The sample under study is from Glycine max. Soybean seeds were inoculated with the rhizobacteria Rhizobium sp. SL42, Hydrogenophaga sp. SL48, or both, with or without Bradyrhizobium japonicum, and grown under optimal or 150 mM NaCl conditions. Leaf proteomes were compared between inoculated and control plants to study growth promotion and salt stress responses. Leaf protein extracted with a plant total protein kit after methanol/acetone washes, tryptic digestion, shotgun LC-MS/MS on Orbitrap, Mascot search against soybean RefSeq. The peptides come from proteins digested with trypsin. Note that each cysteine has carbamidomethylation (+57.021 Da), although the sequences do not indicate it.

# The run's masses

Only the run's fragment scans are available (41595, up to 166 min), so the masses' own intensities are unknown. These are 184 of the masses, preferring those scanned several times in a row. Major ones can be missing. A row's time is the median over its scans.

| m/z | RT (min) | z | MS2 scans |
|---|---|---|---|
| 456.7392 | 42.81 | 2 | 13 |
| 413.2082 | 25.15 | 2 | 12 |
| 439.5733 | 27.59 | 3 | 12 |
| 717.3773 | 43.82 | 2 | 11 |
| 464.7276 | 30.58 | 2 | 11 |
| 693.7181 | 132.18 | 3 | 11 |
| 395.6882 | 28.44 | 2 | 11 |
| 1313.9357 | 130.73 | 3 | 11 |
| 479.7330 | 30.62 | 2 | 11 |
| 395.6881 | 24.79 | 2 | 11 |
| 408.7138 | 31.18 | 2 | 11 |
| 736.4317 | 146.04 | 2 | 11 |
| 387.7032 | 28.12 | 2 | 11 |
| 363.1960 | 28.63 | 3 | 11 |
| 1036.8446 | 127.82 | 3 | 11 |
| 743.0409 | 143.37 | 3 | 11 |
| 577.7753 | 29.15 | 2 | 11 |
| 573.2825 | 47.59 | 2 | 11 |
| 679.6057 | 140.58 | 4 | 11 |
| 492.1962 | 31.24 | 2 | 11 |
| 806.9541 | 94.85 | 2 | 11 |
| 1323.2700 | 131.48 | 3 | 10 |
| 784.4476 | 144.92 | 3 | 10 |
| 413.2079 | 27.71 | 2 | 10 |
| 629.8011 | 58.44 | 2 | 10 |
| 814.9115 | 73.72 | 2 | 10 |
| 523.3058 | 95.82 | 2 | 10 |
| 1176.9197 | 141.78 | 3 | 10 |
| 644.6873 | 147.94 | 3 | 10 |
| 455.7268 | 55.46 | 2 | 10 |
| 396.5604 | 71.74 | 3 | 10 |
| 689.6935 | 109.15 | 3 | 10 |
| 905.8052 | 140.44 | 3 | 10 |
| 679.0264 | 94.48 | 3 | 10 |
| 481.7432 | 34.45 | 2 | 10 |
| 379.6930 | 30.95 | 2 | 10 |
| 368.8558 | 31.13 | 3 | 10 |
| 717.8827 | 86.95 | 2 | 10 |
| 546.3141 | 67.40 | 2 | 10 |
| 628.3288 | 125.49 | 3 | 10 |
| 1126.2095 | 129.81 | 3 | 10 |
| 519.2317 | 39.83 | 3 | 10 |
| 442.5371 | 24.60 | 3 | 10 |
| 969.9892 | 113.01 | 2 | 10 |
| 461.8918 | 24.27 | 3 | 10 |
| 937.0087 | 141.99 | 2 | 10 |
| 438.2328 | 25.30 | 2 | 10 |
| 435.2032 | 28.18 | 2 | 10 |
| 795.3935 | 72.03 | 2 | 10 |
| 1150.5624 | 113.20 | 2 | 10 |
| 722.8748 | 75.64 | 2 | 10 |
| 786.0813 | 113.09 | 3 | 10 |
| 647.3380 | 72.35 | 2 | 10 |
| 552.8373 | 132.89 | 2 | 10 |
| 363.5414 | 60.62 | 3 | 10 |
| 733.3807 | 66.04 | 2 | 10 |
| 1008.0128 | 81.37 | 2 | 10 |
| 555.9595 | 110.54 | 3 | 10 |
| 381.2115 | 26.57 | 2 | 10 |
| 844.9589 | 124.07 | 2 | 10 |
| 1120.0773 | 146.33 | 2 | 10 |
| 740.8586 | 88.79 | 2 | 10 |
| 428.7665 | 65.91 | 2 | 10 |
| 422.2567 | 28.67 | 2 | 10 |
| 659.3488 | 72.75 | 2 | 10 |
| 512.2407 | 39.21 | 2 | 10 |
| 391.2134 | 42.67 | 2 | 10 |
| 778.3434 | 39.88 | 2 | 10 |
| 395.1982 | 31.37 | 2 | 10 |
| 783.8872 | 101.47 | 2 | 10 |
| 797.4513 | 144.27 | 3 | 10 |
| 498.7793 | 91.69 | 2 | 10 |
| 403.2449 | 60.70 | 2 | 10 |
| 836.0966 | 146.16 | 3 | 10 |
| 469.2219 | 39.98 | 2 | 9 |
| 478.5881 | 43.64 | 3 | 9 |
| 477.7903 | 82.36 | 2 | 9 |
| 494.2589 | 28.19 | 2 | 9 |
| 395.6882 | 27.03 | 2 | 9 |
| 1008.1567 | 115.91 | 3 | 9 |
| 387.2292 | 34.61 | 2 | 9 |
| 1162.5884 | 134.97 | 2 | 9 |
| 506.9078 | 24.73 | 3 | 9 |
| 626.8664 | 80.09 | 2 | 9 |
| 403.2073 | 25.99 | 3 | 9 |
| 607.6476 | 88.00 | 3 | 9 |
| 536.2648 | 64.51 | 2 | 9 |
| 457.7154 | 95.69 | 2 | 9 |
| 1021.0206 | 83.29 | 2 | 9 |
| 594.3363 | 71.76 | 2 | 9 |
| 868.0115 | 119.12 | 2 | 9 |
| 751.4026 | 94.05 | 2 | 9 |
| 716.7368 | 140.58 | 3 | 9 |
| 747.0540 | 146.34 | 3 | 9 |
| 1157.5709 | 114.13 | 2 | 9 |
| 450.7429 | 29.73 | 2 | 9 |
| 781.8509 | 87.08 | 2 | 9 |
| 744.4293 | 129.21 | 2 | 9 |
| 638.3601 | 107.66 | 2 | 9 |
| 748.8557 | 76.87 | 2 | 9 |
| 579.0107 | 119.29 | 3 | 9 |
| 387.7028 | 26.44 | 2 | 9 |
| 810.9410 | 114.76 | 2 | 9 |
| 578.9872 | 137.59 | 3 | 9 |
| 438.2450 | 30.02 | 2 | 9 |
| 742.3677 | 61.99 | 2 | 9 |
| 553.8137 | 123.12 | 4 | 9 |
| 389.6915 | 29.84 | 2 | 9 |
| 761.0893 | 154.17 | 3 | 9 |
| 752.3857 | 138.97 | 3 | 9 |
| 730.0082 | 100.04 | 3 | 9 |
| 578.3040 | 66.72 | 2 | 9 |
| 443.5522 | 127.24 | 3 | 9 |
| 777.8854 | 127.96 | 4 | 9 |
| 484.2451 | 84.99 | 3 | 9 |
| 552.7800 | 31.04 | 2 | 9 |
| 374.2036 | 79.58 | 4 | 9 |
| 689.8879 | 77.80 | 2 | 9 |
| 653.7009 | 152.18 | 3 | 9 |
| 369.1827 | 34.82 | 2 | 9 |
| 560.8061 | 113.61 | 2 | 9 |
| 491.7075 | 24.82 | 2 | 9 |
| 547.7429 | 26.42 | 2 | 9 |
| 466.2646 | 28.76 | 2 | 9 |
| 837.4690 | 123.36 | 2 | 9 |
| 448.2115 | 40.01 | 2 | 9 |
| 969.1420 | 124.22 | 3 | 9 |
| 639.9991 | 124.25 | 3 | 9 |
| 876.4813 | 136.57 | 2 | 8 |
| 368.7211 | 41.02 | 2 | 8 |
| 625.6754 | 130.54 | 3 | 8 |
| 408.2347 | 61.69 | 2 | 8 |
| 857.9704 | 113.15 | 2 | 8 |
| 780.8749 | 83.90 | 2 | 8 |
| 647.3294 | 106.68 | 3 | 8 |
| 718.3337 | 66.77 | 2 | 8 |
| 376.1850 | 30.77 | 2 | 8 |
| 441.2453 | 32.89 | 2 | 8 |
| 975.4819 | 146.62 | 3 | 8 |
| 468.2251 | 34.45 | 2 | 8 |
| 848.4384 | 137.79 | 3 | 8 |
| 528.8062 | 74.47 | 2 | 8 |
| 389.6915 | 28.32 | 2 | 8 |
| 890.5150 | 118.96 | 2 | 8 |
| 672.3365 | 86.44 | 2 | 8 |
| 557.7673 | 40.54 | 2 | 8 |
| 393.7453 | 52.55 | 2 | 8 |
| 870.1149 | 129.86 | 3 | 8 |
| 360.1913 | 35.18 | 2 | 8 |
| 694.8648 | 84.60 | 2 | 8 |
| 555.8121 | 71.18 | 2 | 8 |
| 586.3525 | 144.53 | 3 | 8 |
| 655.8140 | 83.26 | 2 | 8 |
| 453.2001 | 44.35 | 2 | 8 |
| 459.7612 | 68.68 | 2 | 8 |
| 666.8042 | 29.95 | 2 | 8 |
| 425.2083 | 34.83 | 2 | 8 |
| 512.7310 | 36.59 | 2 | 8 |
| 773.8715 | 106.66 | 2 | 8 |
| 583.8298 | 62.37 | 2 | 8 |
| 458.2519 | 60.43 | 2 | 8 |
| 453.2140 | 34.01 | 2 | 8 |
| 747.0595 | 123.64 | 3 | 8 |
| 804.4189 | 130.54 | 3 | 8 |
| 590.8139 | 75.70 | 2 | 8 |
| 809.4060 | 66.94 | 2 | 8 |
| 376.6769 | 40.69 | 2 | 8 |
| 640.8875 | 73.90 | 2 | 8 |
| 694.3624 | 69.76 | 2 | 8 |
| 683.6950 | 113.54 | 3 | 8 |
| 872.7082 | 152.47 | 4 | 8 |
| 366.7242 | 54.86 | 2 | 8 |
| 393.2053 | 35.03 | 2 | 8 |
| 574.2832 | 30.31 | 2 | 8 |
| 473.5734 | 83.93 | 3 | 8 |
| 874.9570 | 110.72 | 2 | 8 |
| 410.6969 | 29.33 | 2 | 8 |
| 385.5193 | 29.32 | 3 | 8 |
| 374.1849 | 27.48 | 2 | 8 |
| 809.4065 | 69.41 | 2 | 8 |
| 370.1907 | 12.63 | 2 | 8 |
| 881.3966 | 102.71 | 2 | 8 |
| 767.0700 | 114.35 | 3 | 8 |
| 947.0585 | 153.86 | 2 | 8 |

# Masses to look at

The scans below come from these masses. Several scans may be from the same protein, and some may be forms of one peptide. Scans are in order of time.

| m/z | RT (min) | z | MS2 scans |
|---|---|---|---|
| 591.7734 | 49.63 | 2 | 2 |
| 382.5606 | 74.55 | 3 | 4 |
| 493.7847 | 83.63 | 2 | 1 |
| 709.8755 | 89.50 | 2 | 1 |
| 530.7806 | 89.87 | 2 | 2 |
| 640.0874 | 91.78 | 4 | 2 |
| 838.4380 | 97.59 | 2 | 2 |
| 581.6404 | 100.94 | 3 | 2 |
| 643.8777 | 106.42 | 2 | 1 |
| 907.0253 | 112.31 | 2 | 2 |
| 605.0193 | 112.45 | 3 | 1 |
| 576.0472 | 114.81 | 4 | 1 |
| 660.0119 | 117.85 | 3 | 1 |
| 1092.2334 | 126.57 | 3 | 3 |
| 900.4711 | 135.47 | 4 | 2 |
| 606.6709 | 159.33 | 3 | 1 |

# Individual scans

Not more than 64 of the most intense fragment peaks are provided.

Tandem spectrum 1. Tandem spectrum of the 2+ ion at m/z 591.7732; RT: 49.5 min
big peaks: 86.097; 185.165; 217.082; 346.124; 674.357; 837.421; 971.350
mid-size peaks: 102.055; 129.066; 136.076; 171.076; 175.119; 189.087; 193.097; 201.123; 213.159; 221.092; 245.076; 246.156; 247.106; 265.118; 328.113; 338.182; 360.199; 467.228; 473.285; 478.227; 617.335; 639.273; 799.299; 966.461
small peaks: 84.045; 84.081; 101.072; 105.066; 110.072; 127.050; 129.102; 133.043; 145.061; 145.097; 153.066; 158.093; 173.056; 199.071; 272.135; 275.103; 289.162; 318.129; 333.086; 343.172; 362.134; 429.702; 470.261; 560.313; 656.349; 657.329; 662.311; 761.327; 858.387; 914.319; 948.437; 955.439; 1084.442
First choice: TDEYGGSLANR 0.99
From: NADH:flavin oxidoreductase/NADH oxidase N-terminal domain-containing protein (LOC100796226, I1LY51)
Ions assigned: y1 at 175.119, y2 at 289.162, y3 at 360.199, y4 at 473.285, y5 at 560.313, y6 at 617.335, y7 at 674.357, y8 at 837.421, y9 at 966.461, b2 at 217.082, b3 at 346.124, y1-17 at 158.093, y2-17 at 272.135, y3-17 at 343.172, y7-18 at 656.349, y7-17 at 657.329, b2-18 at 199.071, b3-18 at 328.113, a2 at 189.087, a3 at 318.129, int(GS-18) at 127.050, int(GS) at 145.061, int(YG-28) at 193.097, int(SL) at 201.123, int(YG) at 221.092, int(DE) at 245.076, E-18 immonium at 84.045, L/I immonium at 86.097, E immonium at 102.055, Y immonium at 136.076
Likely also present: VIGDCGDEYR (2+), giving b2 at 213.159, y2 at 338.182, y3 at 467.228, y5 at 639.273, y6 at 799.299, y8 at 971.350, y9 at 1084.442

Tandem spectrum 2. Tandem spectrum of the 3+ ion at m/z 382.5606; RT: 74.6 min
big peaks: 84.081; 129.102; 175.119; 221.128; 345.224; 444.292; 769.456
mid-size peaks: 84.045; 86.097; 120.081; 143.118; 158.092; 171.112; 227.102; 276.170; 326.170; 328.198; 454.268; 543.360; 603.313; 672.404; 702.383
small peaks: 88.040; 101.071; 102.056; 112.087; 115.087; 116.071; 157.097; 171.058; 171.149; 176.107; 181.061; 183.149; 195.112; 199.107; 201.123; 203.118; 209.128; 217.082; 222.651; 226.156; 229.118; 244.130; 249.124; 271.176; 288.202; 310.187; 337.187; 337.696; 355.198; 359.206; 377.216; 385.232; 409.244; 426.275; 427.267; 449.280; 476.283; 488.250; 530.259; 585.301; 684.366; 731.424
First choice: TFKPEVVGLR 0.99
From: 1-deoxy-D-xylulose-5-phosphate reductoisomerase (DXR2, I1MM97)
Ions assigned: y1 at 175.119, y2 at 288.202, y3 at 345.224, y4 at 444.292, y4(2+) at 222.651, y5 at 543.360, y6 at 672.404, y7 at 769.456, y7(2+) at 385.232, y8(2+) at 449.280, b2 at 249.124, b3 at 377.216, b5 at 603.313, b6 at 702.383, y1-17 at 158.092, y2-17 at 271.176, y3-17 at 328.198, y4-17 at 427.267, b3-18 at 359.206, b5-18 at 585.301, b6-18 at 684.366, a2 at 221.128, int(VG-28) at 129.102, int(GL-28) at 143.118, int(VG) at 157.097, int(GL) at 171.112, int(PE-28) at 199.107, int(EV-28) at 201.123, int(KP) at 226.156, int(PE) at 227.102, int(EV) at 229.118, int(FK) at 276.170, int(PEV) at 326.170, int(KPE-18) at 337.187, int(KPE) at 355.198, int(KPEV) at 454.268, E-18 immonium at 84.045, K-17 immonium at 84.081, L/I immonium at 86.097, E immonium at 102.056, R-17 immonium at 112.087, F immonium at 120.081

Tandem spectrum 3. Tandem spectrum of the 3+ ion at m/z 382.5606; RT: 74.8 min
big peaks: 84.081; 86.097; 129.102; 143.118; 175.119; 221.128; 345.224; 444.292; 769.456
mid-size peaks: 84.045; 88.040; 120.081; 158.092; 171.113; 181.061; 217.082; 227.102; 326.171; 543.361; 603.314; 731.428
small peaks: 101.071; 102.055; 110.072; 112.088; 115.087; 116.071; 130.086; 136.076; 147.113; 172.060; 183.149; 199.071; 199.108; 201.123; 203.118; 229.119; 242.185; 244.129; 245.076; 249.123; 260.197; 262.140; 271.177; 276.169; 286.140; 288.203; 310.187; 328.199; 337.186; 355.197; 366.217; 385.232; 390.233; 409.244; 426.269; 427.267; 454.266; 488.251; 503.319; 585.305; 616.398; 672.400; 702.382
The same precursor as scan 2 and at about the same time. Shared peaks include that scan's y1, y2, y3, y4, y5, y6, y7 and y7(2+).
First choice: TFKPEVVGLR 0.99
From: 1-deoxy-D-xylulose-5-phosphate reductoisomerase (DXR2, I1MM97)
Ions assigned: y1 at 175.119, y2 at 288.203, y3 at 345.224, y4 at 444.292, y5 at 543.361, y6 at 672.400, y7 at 769.456, y7(2+) at 385.232, b2 at 249.123, b5 at 603.314, b6 at 702.382, y1-17 at 158.092, y2-17 at 271.177, y3-17 at 328.199, y4-17 at 427.267, b5-18 at 585.305, a2 at 221.128, int(GL-28) at 143.118, int(GL) at 171.113, int(PE-28) at 199.108, int(EV-28) at 201.123, int(PE) at 227.102, int(EV) at 229.119, int(FK) at 276.169, int(PEV) at 326.171, int(KPE-18) at 337.186, int(KPE) at 355.197, int(KPEV) at 454.266, E-18 immonium at 84.045, K-17 immonium at 84.081, L/I immonium at 86.097, E immonium at 102.055, R-17 immonium at 112.088, F immonium at 120.081
Likely also present: DEGIDLLKDK (3+), giving y1 at 147.113, b2 at 245.076, y2 at 262.140, y3 at 390.233, y4 at 503.319, y5 at 616.398, y6 at 731.428

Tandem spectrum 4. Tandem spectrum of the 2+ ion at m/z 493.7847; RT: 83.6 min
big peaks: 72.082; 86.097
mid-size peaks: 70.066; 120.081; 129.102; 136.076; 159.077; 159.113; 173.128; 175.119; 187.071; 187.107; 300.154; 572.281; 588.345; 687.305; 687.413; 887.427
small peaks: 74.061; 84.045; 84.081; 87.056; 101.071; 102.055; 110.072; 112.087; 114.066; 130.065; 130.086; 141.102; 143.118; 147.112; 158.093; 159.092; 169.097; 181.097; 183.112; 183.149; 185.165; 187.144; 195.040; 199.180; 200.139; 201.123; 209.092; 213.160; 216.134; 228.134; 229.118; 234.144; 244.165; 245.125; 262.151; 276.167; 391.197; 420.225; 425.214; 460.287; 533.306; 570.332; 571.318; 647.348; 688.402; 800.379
First choice: DALVQALTR 0.99
From: K Homology domain-containing protein (LOC100793526, K7MUT7)
Ions assigned: y1 at 175.119, y2 at 276.167, y4 at 460.287, y5 at 588.345, y6 at 687.413, b2 at 187.071, b3 at 300.154, y1-17 at 158.093, y5-18 at 570.332, y5-17 at 571.318, a2 at 159.077, int(LV-28) at 185.165, int(VQ-28) at 200.139, int(LV) at 213.160, int(VQ) at 228.134, V immonium at 72.082, T immonium at 74.061, Q-17 immonium at 84.045, L/I immonium at 86.097, Q immonium at 101.071, R-17 immonium at 112.087
Likely also present: VSLDFYSR (2+), giving b2 at 187.107, y2 at 262.151, y3 at 425.214, y4 at 572.281, y5 at 687.305, y7 at 887.427

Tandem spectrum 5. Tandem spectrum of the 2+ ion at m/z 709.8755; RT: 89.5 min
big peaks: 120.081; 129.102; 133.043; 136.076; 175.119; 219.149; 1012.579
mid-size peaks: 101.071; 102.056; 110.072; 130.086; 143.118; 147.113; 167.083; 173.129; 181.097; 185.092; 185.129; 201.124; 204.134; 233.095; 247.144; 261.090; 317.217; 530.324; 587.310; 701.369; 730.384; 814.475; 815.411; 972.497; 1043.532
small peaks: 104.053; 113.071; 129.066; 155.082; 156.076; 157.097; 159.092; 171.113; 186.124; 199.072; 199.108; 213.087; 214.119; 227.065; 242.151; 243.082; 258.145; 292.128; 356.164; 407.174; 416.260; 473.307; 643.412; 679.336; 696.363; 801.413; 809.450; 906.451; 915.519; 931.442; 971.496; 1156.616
First choice: FVCPTGNIGGVIGK 0.99
From: K Homology domain-containing protein (LOC100793526, K7MUT7)
Ions assigned: y1 at 147.113, y2 at 204.134, y3 at 317.217, y5 at 473.307, y6 at 530.324, y7 at 643.412, y9 at 814.475, y10 at 915.519, y11 at 1012.579, b2 at 247.144, b3 at 407.174, y1-18 at 129.102, y1-17 at 130.086, y2-18 at 186.124, a2 at 219.149, int(GGV) at 214.119, F immonium at 120.081, C(cam) immonium at 133.043

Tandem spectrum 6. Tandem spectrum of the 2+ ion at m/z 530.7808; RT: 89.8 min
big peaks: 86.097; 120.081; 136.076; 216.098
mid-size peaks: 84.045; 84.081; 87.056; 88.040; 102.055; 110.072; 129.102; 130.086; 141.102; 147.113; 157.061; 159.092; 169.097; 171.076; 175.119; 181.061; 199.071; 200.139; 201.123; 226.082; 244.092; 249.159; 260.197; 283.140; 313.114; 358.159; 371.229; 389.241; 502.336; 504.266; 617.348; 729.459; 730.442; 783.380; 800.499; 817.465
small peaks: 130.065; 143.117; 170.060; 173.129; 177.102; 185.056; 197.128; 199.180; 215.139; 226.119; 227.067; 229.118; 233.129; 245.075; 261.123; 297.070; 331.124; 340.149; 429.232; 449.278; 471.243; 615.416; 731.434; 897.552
First choice: NESLIDELK 0.99
From: 1-deoxy-D-xylulose-5-phosphate reductoisomerase (DXR2, I1MM97)
Ions assigned: y1 at 147.113, y2 at 260.197, y3 at 389.241, y4 at 504.266, y5 at 617.348, y7 at 817.465, b2 at 244.092, b3 at 331.124, y1-18 at 129.102, y1-17 at 130.086, y3-18 at 371.229, b2-18 at 226.082, b2-17 at 227.067, b3-18 at 313.114, a1 at 87.056, a2 at 216.098, int(SL-28) at 173.129, int(SL) at 201.123, int(ID) at 229.118, int(DE) at 245.075, int(IDE-18) at 340.149, int(IDE) at 358.159, int(SLID) at 429.232, int(LIDE) at 471.243, E-18 immonium at 84.045, K-17 immonium at 84.081, L/I immonium at 86.097, D immonium at 88.040, E immonium at 102.055

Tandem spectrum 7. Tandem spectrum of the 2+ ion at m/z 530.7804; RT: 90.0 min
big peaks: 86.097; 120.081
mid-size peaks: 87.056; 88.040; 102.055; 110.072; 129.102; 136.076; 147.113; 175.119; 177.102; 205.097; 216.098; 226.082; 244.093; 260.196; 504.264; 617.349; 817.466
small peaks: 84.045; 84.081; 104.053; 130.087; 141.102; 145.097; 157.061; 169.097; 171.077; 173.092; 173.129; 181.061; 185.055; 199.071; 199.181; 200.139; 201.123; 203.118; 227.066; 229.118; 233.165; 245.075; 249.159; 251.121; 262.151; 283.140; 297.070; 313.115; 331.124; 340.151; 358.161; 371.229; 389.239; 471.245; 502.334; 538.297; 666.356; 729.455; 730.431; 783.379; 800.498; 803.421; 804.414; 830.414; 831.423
Same precursor as scan 6 and at about the same time. Recurring here: that scan's b2, b3, y1, y2, y3, y4, y5 and y7.
First choice: NESLIDELK 0.99
From: 1-deoxy-D-xylulose-5-phosphate reductoisomerase (DXR2, I1MM97)
Ions assigned: y1 at 147.113, y2 at 260.196, y3 at 389.239, y4 at 504.264, y5 at 617.349, y6 at 730.431, y7 at 817.466, b2 at 244.093, b3 at 331.124, y1-18 at 129.102, y1-17 at 130.087, y3-18 at 371.229, b2-18 at 226.082, b2-17 at 227.066, b3-18 at 313.115, a1 at 87.056, a2 at 216.098, int(IDE-18) at 340.151, int(IDE) at 358.161, int(LIDE) at 471.245, E-18 immonium at 84.045, K-17 immonium at 84.081, L/I immonium at 86.097, D immonium at 88.040, E immonium at 102.055

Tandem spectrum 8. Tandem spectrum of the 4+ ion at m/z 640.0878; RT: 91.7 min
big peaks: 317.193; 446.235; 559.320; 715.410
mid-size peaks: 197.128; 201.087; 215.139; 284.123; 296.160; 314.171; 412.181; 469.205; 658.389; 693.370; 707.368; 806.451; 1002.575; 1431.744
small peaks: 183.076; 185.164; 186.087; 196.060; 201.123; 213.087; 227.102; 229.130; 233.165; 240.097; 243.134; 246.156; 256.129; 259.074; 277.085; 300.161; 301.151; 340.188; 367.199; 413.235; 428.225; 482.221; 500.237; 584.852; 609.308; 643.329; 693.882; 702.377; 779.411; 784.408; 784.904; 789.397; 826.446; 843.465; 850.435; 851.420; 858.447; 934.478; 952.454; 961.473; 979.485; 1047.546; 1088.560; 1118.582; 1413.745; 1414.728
First choice: EALADVDHKPEIIPGEQGVIEAAR 0.99
From: 1-deoxy-D-xylulose-5-phosphate reductoisomerase (DXR2, I1MM97)
Ions assigned: y2 at 246.156, y3 at 317.193, y4 at 446.235, y5 at 559.320, y6 at 658.389, y7 at 715.410, y8 at 843.465, b2 at 201.087, b3 at 314.171, b5 at 500.237, b9 at 979.485, b13 at 1431.744, y2-17 at 229.130, y4-18 at 428.225, y8-17 at 826.446, y8-18(2+) at 413.235, b2-18 at 183.076, b3-18 at 296.160, b4-18 at 367.199, b5-18 at 482.221, b9-18 at 961.473, b13-18 at 1413.745, b13-17 at 1414.728, b13-18(2+) at 707.368, b15-18(2+) at 784.408, b15-17(2+) at 784.904, b20-18(2+) at 1047.546, int(QG) at 186.087, int(EI-28) at 215.139, int(PE) at 227.102, int(EI) at 243.134, int(PGE) at 284.123, int(PEI) at 340.188, int(PGEQ) at 412.181, int(PGEQG) at 469.205

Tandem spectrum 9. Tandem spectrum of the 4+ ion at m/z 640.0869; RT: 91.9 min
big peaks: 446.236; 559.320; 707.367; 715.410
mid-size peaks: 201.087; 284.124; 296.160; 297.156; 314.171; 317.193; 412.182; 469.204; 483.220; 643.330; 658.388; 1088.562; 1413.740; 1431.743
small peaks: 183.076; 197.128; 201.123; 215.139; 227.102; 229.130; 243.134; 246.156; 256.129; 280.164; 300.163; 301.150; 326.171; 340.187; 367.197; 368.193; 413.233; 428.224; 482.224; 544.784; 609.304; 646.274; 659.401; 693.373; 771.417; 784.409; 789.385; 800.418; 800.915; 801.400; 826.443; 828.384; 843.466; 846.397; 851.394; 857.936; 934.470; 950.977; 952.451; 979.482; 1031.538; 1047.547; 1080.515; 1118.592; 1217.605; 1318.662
The same precursor as scan 8 and at about the same time. Recurring here: that scan's b13, y2, y3, y4, y5, y6, y7 and y8.
First choice: EALADVDHKPEIIPGEQGVIEAAR 0.99
From: 1-deoxy-D-xylulose-5-phosphate reductoisomerase (DXR2, I1MM97)
Ions assigned: y2 at 246.156, y3 at 317.193, y4 at 446.236, y5 at 559.320, y5(2+) at 280.164, y6 at 658.388, y7 at 715.410, y8 at 843.466, b2 at 201.087, b3 at 314.171, b8 at 851.394, b9 at 979.482, b12 at 1318.662, b13 at 1431.743, b16(2+) at 857.936, y2-17 at 229.130, y3-17 at 300.163, y4-18 at 428.224, y8-17 at 826.443, y8-18(2+) at 413.233, b2-18 at 183.076, b3-18 at 296.160, b4-18 at 367.197, b5-18 at 482.224, b13-18 at 1413.740, b13-18(2+) at 707.367, b15-18(2+) at 784.409, b20-18(2+) at 1047.547, int(EI-28) at 215.139, int(PE) at 227.102, int(EI) at 243.134, int(PGE) at 284.124, int(PEI) at 340.187, int(PGEQ) at 412.182, int(PGEQG) at 469.204

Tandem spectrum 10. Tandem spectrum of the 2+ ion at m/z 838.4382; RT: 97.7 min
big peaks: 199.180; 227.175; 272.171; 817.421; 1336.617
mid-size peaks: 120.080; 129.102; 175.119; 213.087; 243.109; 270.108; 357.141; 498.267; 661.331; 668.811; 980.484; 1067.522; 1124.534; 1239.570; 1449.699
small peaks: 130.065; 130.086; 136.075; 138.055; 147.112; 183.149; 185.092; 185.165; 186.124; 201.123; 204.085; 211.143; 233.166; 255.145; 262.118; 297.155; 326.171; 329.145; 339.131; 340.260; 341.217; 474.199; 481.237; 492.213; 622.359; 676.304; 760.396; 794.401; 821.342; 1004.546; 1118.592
First choice: ILLPDGSYGVYPEPR 0.99
From: NADH:flavin oxidoreductase/NADH oxidase N-terminal domain-containing protein (LOC100796226, I1LY51)
Ions assigned: y1 at 175.119, y2 at 272.171, y4 at 498.267, y5 at 661.331, y6 at 760.396, y7 at 817.421, y8 at 980.484, y9 at 1067.522, y10 at 1124.534, y11 at 1239.570, y12 at 1336.617, y12(2+) at 668.811, y13 at 1449.699, b2 at 227.175, b3 at 340.260, y2-17 at 255.145, y4-17 at 481.237, a2 at 199.180, int(LP-28) at 183.149, int(PD-28) at 185.092, int(LP) at 211.143, int(PD) at 213.087, int(PDG) at 270.108, int(LPD) at 326.171, int(PDGS) at 357.141, Y immonium at 136.075

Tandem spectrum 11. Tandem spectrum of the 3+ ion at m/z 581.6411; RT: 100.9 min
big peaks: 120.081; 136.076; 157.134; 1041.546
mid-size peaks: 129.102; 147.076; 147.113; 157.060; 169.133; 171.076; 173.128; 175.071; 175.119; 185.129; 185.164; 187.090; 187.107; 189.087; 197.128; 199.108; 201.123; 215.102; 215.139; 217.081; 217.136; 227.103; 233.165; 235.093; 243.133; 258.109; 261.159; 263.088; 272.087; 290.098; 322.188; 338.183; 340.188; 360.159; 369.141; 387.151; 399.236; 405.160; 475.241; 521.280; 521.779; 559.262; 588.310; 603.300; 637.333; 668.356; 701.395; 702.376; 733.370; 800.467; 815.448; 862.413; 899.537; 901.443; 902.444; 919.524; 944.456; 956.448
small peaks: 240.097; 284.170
First choice: ALSTSEIPEIVQHYR 0.99
From: NADH:flavin oxidoreductase/NADH oxidase N-terminal domain-containing protein (LOC100796226, I1LY51)
Ions assigned: y1 at 175.119, y2 at 338.183, y3 at 475.241, y4 at 603.300, y6 at 815.448, y8(2+) at 521.280, b2 at 185.129, b10 at 1041.546, a2 at 157.134, int(EIP) at 340.188, int(STSE) at 405.160, Y immonium at 136.076

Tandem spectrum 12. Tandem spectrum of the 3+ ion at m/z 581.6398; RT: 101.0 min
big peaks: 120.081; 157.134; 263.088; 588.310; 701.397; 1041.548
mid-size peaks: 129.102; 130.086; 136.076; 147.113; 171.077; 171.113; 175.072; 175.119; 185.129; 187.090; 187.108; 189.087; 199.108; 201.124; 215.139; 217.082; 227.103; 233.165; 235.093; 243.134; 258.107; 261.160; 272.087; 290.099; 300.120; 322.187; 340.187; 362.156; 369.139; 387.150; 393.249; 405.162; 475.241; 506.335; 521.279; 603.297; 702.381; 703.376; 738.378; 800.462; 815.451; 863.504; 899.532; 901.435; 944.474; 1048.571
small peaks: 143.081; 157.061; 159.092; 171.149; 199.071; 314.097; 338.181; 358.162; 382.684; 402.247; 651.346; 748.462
Same precursor as scan 11 and at about the same time. Shared peaks include that scan's b2, b10, y1, y2, y3, y4, y6 and y8(2+).
First choice: ALSTSEIPEIVQHYR 0.99
From: NADH:flavin oxidoreductase/NADH oxidase N-terminal domain-containing protein (LOC100796226, I1LY51)
Ions assigned: y1 at 175.119, y2 at 338.181, y3 at 475.241, y4 at 603.297, y6 at 815.451, y8(2+) at 521.279, b2 at 185.129, b10 at 1041.548, b13(2+) at 703.376, a2 at 157.134, int(EIP) at 340.187, int(STSE) at 405.162, Y immonium at 136.076

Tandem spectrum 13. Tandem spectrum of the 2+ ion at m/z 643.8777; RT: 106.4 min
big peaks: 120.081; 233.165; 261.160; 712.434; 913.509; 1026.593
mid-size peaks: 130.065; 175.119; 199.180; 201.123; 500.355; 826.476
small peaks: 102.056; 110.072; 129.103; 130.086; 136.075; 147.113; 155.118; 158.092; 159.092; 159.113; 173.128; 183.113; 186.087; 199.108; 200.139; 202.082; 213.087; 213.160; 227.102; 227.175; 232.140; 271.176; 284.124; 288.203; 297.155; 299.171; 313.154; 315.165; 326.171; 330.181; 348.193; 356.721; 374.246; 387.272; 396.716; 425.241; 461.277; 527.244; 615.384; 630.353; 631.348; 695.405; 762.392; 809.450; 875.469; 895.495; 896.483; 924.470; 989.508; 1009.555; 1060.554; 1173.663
First choice: LFISNPDLVLR 0.99
From: NADH:flavin oxidoreductase/NADH oxidase N-terminal domain-containing protein (LOC100796226, I1LY51)
Ions assigned: y1 at 175.119, y2 at 288.203, y3 at 387.272, y4 at 500.355, y5 at 615.384, y6 at 712.434, y6(2+) at 356.721, y7 at 826.476, y8 at 913.509, y9 at 1026.593, y10 at 1173.663, b2 at 261.160, b3 at 374.246, b4 at 461.277, y1-17 at 158.092, y2-17 at 271.176, y6-17 at 695.405, y7-17 at 809.450, y8-18 at 895.495, y8-17 at 896.483, a2 at 233.165, int(IS-28) at 173.128, int(IS-18) at 183.113, int(IS) at 201.123, int(SN) at 202.082, int(PD) at 213.087, int(LV) at 213.160, int(ISN-18) at 297.155, int(ISN) at 315.165, int(PDL) at 326.171, int(FIS-18) at 330.181, int(FIS) at 348.193, int(PDLV) at 425.241, F immonium at 120.081

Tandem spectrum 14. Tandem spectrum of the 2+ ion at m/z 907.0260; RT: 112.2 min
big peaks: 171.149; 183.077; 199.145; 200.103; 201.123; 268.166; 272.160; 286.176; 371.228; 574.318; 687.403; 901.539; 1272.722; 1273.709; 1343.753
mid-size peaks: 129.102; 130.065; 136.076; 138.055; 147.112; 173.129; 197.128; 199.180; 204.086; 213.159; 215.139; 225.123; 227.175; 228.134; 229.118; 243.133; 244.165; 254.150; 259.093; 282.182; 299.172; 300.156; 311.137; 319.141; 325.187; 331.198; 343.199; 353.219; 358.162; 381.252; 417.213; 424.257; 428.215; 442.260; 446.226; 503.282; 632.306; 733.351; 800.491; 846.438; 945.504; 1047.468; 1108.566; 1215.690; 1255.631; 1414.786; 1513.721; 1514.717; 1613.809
First choice: VVSLAAGSNITLLADQIK 0.99
From: 1-deoxy-D-xylulose-5-phosphate reductoisomerase (DXR2, I1MM97)
Ions assigned: y1 at 147.112, y4 at 503.282, y5 at 574.318, y6 at 687.403, y7 at 800.491, y8 at 901.539, y11 at 1215.690, y12 at 1272.722, y13 at 1343.753, y14 at 1414.786, b2 at 199.145, b3 at 286.176, y1-18 at 129.102, y3-17 at 371.228, b3-18 at 268.166, b4-18 at 381.252, a2 at 171.149, int(SLA-18) at 254.150, int(SLA) at 272.160, int(LAD) at 300.156, int(SLAA) at 343.199
Likely also present: AQVEEFYVITWDSPK (2+), giving b2 at 200.103, y2 at 244.165, b3 at 299.172, y3 at 331.198, b4 at 428.215, y4 at 446.226, y5 at 632.306, y6 at 733.351, y7 at 846.438, y8 at 945.504, y9 at 1108.566, y10 at 1255.631, y12 at 1513.721

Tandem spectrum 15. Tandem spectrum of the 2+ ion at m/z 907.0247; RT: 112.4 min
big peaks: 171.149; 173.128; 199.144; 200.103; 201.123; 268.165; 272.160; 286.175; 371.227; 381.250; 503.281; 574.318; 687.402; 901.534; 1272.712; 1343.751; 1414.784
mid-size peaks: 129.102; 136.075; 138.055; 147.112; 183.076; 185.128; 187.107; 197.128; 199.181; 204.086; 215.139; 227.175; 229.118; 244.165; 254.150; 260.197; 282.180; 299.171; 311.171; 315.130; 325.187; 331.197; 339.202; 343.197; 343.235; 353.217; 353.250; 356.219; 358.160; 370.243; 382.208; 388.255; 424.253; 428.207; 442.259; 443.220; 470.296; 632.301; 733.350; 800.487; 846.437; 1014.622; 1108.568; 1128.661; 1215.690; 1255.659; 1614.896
Same precursor as scan 14 and at about the same time. Shared peaks include scan 14's y5, y6, y7, y8, y11, y12, y13 and y14.
First choice: VVSLAAGSNITLLADQIK 0.99
From: 1-deoxy-D-xylulose-5-phosphate reductoisomerase (DXR2, I1MM97)
Ions assigned: y1 at 147.112, y2 at 260.197, y3 at 388.255, y4 at 503.281, y5 at 574.318, y6 at 687.402, y7 at 800.487, y8 at 901.534, y9 at 1014.622, y10 at 1128.661, y11 at 1215.690, y12 at 1272.712, y13 at 1343.751, y14 at 1414.784, y16 at 1614.896, b2 at 199.144, b3 at 286.175, b5 at 470.296, y1-18 at 129.102, y3-18 at 370.243, y3-17 at 371.227, b3-18 at 268.165, b4-18 at 381.250, a2 at 171.149, int(SL-28) at 173.128, int(LA) at 185.128, int(VS) at 187.107, int(IT-18) at 197.128, int(LL-28) at 199.181, int(SL) at 201.123, int(IT) at 215.139, int(LL) at 227.175, int(SLA-18) at 254.150, int(SLA) at 272.160, int(ADQ) at 315.130, int(SLAA) at 343.197
Likely also present: AQVEEFYVITWDSPK (2+), giving b2 at 200.103, y2 at 244.165, b3 at 299.171, y3 at 331.197, y5 at 632.301, y6 at 733.350, y7 at 846.437, y9 at 1108.568

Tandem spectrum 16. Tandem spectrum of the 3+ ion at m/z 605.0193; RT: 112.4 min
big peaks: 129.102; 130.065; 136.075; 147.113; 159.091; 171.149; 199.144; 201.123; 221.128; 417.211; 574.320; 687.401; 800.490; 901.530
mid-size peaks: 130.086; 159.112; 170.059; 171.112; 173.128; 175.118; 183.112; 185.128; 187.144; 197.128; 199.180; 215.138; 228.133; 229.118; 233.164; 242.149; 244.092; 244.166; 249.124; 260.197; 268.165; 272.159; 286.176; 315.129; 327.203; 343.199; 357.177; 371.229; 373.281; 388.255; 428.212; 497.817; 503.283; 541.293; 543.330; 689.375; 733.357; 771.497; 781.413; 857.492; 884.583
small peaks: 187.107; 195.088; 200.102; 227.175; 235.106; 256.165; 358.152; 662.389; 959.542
Same neutral mass as scan 15, in a different charge state and at about the same time. The peaks in common include scan 15's y1, y2, y3, y4, y5, y6, y7 and y8.
First choice: VVSLAAGSNITLLADQIK 0.99
From: 1-deoxy-D-xylulose-5-phosphate reductoisomerase (DXR2, I1MM97)
Ions assigned: y1 at 147.113, y2 at 260.197, y3 at 388.255, y4 at 503.283, y5 at 574.320, y6 at 687.401, y7 at 800.490, y8 at 901.530, y17(2+) at 857.492, b2 at 199.144, b3 at 286.176, y1-18 at 129.102, y1-17 at 130.086, y3-17 at 371.229, b3-18 at 268.165, b9-18 at 781.413, a2 at 171.149, int(AAG) at 200.102, int(LAA) at 256.165, int(SLA) at 272.159, int(ADQ) at 315.129, int(SLAA) at 343.199, int(DQI) at 357.177, int(LADQ) at 428.212

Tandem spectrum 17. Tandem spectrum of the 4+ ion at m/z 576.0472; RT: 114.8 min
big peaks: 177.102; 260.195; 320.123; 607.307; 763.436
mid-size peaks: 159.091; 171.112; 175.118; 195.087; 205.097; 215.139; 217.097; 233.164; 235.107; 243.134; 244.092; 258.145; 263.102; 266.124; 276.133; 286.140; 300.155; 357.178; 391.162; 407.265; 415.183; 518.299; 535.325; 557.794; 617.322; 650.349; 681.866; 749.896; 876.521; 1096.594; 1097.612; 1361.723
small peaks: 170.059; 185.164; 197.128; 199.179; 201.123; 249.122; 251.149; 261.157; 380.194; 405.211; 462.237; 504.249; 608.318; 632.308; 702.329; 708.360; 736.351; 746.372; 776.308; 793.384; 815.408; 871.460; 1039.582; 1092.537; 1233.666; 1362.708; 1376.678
First choice: AGFDGIEIHGAHGYLIDQFLK 0.99
From: NADH:flavin oxidoreductase/NADH oxidase N-terminal domain-containing protein (LOC100796226, I1LY51)
Ions assigned: y2 at 260.195, y3 at 407.265, y4 at 535.325, y5 at 650.349, y6 at 763.436, y7 at 876.521, y8 at 1039.582, y9 at 1096.594, y10 at 1233.666, y12 at 1361.723, y13(2+) at 749.896, b3 at 276.133, b4 at 391.162, b18(3+) at 632.308, y4-17 at 518.299, int(HGA) at 266.124, int(DGI) at 286.140, int(GIE) at 300.155, int(GFD) at 320.123, int(IDQ) at 357.178, int(EIH) at 380.194, int(DGIE) at 415.183, int(IDQF) at 504.249

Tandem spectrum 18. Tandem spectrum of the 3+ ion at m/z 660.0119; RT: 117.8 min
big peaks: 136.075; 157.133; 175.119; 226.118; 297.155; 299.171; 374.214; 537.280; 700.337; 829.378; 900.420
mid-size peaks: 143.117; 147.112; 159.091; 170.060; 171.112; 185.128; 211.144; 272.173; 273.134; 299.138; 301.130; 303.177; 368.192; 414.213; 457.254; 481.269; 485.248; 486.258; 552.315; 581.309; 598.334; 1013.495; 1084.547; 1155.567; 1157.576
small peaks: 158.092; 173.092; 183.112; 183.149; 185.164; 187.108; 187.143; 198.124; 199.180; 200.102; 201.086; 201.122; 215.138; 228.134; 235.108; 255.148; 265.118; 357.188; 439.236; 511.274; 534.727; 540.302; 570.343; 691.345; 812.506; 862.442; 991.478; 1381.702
First choice: ALNWIPQAALAEYYAQR 0.99
From: NADH:flavin oxidoreductase/NADH oxidase N-terminal domain-containing protein (LOC100796226, I1LY51)
Ions assigned: y1 at 175.119, y2 at 303.177, y3 at 374.214, y4 at 537.280, y5 at 700.337, y6 at 829.378, y7 at 900.420, y8 at 1013.495, y9 at 1084.547, y10 at 1155.567, b2 at 185.128, b3 at 299.171, b4 at 485.248, b5 at 598.334, y1-17 at 158.092, y3-17 at 357.188, b5-17 at 581.309, a2 at 157.133, a4 at 457.254, a5 at 570.343, int(AE-28) at 173.092, int(IP-28) at 183.149, int(PQ-28) at 198.124, int(QA) at 200.102, int(AE) at 201.086, int(IP) at 211.144, int(PQ) at 226.118, int(LN) at 228.134, int(YA) at 235.108, int(NW-28) at 273.134, int(PQA) at 297.155, int(NW) at 301.130, int(PQAA) at 368.192, int(LNW) at 414.213, int(PQAALA) at 552.315, Y immonium at 136.075, W immonium at 159.091

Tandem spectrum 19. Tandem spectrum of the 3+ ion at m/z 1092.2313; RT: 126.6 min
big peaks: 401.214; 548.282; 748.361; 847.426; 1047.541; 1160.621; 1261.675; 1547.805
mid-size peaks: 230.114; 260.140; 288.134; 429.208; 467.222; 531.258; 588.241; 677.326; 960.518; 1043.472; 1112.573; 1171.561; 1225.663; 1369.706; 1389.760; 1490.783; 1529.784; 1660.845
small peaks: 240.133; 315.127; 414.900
First choice: TWDGQKPISVLGSTGSIGTQTLSIVAEFPER 0.99
From: 1-deoxy-D-xylulose-5-phosphate reductoisomerase (DXR2, I1MM97)
Ions assigned: y3 at 401.214, y4 at 548.282, y5 at 677.326, y6 at 748.361, y7 at 847.426, y8 at 960.518, y9 at 1047.541, y10 at 1160.621, y11 at 1261.675, y13 at 1490.783, y14 at 1547.805, b2 at 288.134, b5 at 588.241, b10 at 1112.573, b11 at 1225.663, b13 at 1369.706, y4-17 at 531.258, y14-18 at 1529.784, a2 at 260.140, int(TQ) at 230.114, int(DGQK) at 429.208

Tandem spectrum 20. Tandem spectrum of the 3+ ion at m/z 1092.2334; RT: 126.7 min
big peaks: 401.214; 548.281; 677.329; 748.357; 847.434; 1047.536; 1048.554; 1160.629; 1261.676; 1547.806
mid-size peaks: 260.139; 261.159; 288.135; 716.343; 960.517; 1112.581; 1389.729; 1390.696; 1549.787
The same precursor as scan 19 and at about the same time. The peaks in common include scan 19's y5, y6, y7, y8, y9, y10, y11 and y14.
First choice: TWDGQKPISVLGSTGSIGTQTLSIVAEFPER 0.90
From: 1-deoxy-D-xylulose-5-phosphate reductoisomerase (DXR2, I1MM97)
Ions assigned: y3 at 401.214, y4 at 548.281, y5 at 677.329, y6 at 748.357, y7 at 847.434, y8 at 960.517, y9 at 1047.536, y10 at 1160.629, y11 at 1261.676, y12 at 1389.729, y14 at 1547.806, b2 at 288.135, b6 at 716.343, b10 at 1112.581, a2 at 260.139

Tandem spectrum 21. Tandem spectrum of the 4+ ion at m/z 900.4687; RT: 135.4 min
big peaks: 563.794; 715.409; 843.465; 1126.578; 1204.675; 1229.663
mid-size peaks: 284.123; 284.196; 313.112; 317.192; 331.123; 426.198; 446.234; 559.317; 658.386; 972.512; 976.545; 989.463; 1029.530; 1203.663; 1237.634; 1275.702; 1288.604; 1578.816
Relative to scan 8, this peptide measures about 1041.52 Da heavier. Recurring here: scan 8's y3, y4, y5, y6, y7 and y8.
First choice: NESLIDELKEALADVDHKPEIIPGEQGVIEAAR 0.90
From: 1-deoxy-D-xylulose-5-phosphate reductoisomerase (DXR2, I1MM97)
Ions assigned: y3 at 317.192, y4 at 446.234, y5 at 559.317, y6 at 658.386, y7 at 715.409, y8 at 843.465, y9 at 972.512, y10 at 1029.530, y11 at 1126.578, y11(2+) at 563.794, b3 at 331.123, b3-18 at 313.112, b4-18 at 426.198, int(PGE) at 284.123

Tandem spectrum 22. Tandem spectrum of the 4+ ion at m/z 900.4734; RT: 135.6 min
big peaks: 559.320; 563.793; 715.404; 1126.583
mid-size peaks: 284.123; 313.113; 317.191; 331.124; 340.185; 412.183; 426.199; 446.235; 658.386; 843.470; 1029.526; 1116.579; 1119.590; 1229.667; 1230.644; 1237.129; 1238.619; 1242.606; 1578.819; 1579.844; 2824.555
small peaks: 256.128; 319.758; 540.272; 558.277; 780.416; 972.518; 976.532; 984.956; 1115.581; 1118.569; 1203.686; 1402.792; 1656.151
Same precursor as scan 21 and at about the same time. Recurring here: that scan's y5, y6, y7, y8, y9, y10, y11 and y11(2+).
First choice: NESLIDELKEALADVDHKPEIIPGEQGVIEAAR 0.90
From: 1-deoxy-D-xylulose-5-phosphate reductoisomerase (DXR2, I1MM97)
Ions assigned: y3 at 317.191, y4 at 446.235, y5 at 559.320, y6 at 658.386, y7 at 715.404, y8 at 843.470, y9 at 972.518, y10 at 1029.526, y11 at 1126.583, y11(2+) at 563.793, y15 at 1578.819, y27(3+) at 976.532, b3 at 331.124, b11 at 1242.606, b22(2+) at 1237.129, b31(3+) at 1118.569, b3-18 at 313.113, b4-18 at 426.199, b5-17 at 540.272, int(PGE) at 284.123, int(PEI) at 340.185, int(PGEQ) at 412.183

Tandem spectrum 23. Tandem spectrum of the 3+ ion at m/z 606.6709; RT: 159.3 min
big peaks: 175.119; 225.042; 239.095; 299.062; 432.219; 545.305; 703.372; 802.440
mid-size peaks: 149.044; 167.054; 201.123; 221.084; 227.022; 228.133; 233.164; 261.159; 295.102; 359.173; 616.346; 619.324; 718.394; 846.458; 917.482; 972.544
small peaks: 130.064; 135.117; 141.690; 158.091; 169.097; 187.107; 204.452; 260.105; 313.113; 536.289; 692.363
First choice: FLMQVVQAVVSAIGAER 0.99
From: NADH:flavin oxidoreductase/NADH oxidase N-terminal domain-containing protein (LOC100796226, I1LY51)
Ions assigned: y1 at 175.119, y4 at 432.219, y5 at 545.305, y6 at 616.346, y7 at 703.372, y8 at 802.440, y10 at 972.544, b2 at 261.159, b5 at 619.324, b6 at 718.394, b7 at 846.458, b8 at 917.482, y1-17 at 158.091, a2 at 233.164, int(VS-18) at 169.097, int(VS) at 187.107, int(QV) at 228.133, int(MQ) at 260.105, int(MQV) at 359.173

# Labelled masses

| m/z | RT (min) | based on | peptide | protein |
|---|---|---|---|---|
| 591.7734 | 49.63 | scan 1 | TDEYGGSLANR | NADH:flavin oxidoreductase/NADH oxidase N-terminal domain-containing protein (I1LY51) |
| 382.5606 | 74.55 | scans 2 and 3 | TFKPEVVGLR | DXR2 |
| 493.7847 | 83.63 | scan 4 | DALVQALTR | K Homology domain-containing protein (K7MUT7) |
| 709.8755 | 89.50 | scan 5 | FVCPTGNIGGVIGK | K Homology domain-containing protein (K7MUT7) |
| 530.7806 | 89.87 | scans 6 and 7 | NESLIDELK | DXR2 |
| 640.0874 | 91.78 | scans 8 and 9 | EALADVDHKPEIIPGEQGVIEAAR | DXR2 |
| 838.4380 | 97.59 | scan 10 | ILLPDGSYGVYPEPR | NADH:flavin oxidoreductase/NADH oxidase N-terminal domain-containing protein (I1LY51) |
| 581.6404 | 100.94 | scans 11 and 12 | ALSTSEIPEIVQHYR | NADH:flavin oxidoreductase/NADH oxidase N-terminal domain-containing protein (I1LY51) |
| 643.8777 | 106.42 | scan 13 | LFISNPDLVLR | NADH:flavin oxidoreductase/NADH oxidase N-terminal domain-containing protein (I1LY51) |
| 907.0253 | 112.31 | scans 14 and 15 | VVSLAAGSNITLLADQIK | DXR2 |
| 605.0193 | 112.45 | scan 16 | VVSLAAGSNITLLADQIK | DXR2 |
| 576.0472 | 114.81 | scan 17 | AGFDGIEIHGAHGYLIDQFLK | NADH:flavin oxidoreductase/NADH oxidase N-terminal domain-containing protein (I1LY51) |
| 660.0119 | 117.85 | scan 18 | ALNWIPQAALAEYYAQR | NADH:flavin oxidoreductase/NADH oxidase N-terminal domain-containing protein (I1LY51) |
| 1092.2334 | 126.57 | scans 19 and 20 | TWDGQKPISVLGSTGSIGTQTLSIVAEFPER | DXR2 |
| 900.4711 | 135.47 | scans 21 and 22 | NESLIDELKEALADVDHKPEIIPGEQGVIEAAR | DXR2 |
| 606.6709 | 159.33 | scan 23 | FLMQVVQAVVSAIGAER | NADH:flavin oxidoreductase/NADH oxidase N-terminal domain-containing protein (I1LY51) |

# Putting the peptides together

- Scans 1, 10, 11, 12, 13, 17, 18 and 23: 7 peptides of NADH:flavin oxidoreductase/NADH oxidase N-terminal domain-containing protein (LOC100796226, I1LY51). These scans cover residues 38-54, 140-169, 178-198, 205-215, 218-234 and 345-355 of its 398 residues.
- Scans 2, 3, 6, 7, 8, 9, 14, 15, 16, 19, 20, 21 and 22: 6 peptides of 1-deoxy-D-xylulose-5-phosphate reductoisomerase (DXR2, I1MM97). These scans cover residues 69-99 and 102-162 of its 465 residues.
- Scans 4 and 5: 2 peptides of K Homology domain-containing protein (LOC100793526, K7MUT7). These scans cover residues 283-296 and 428-436 of its 543 residues.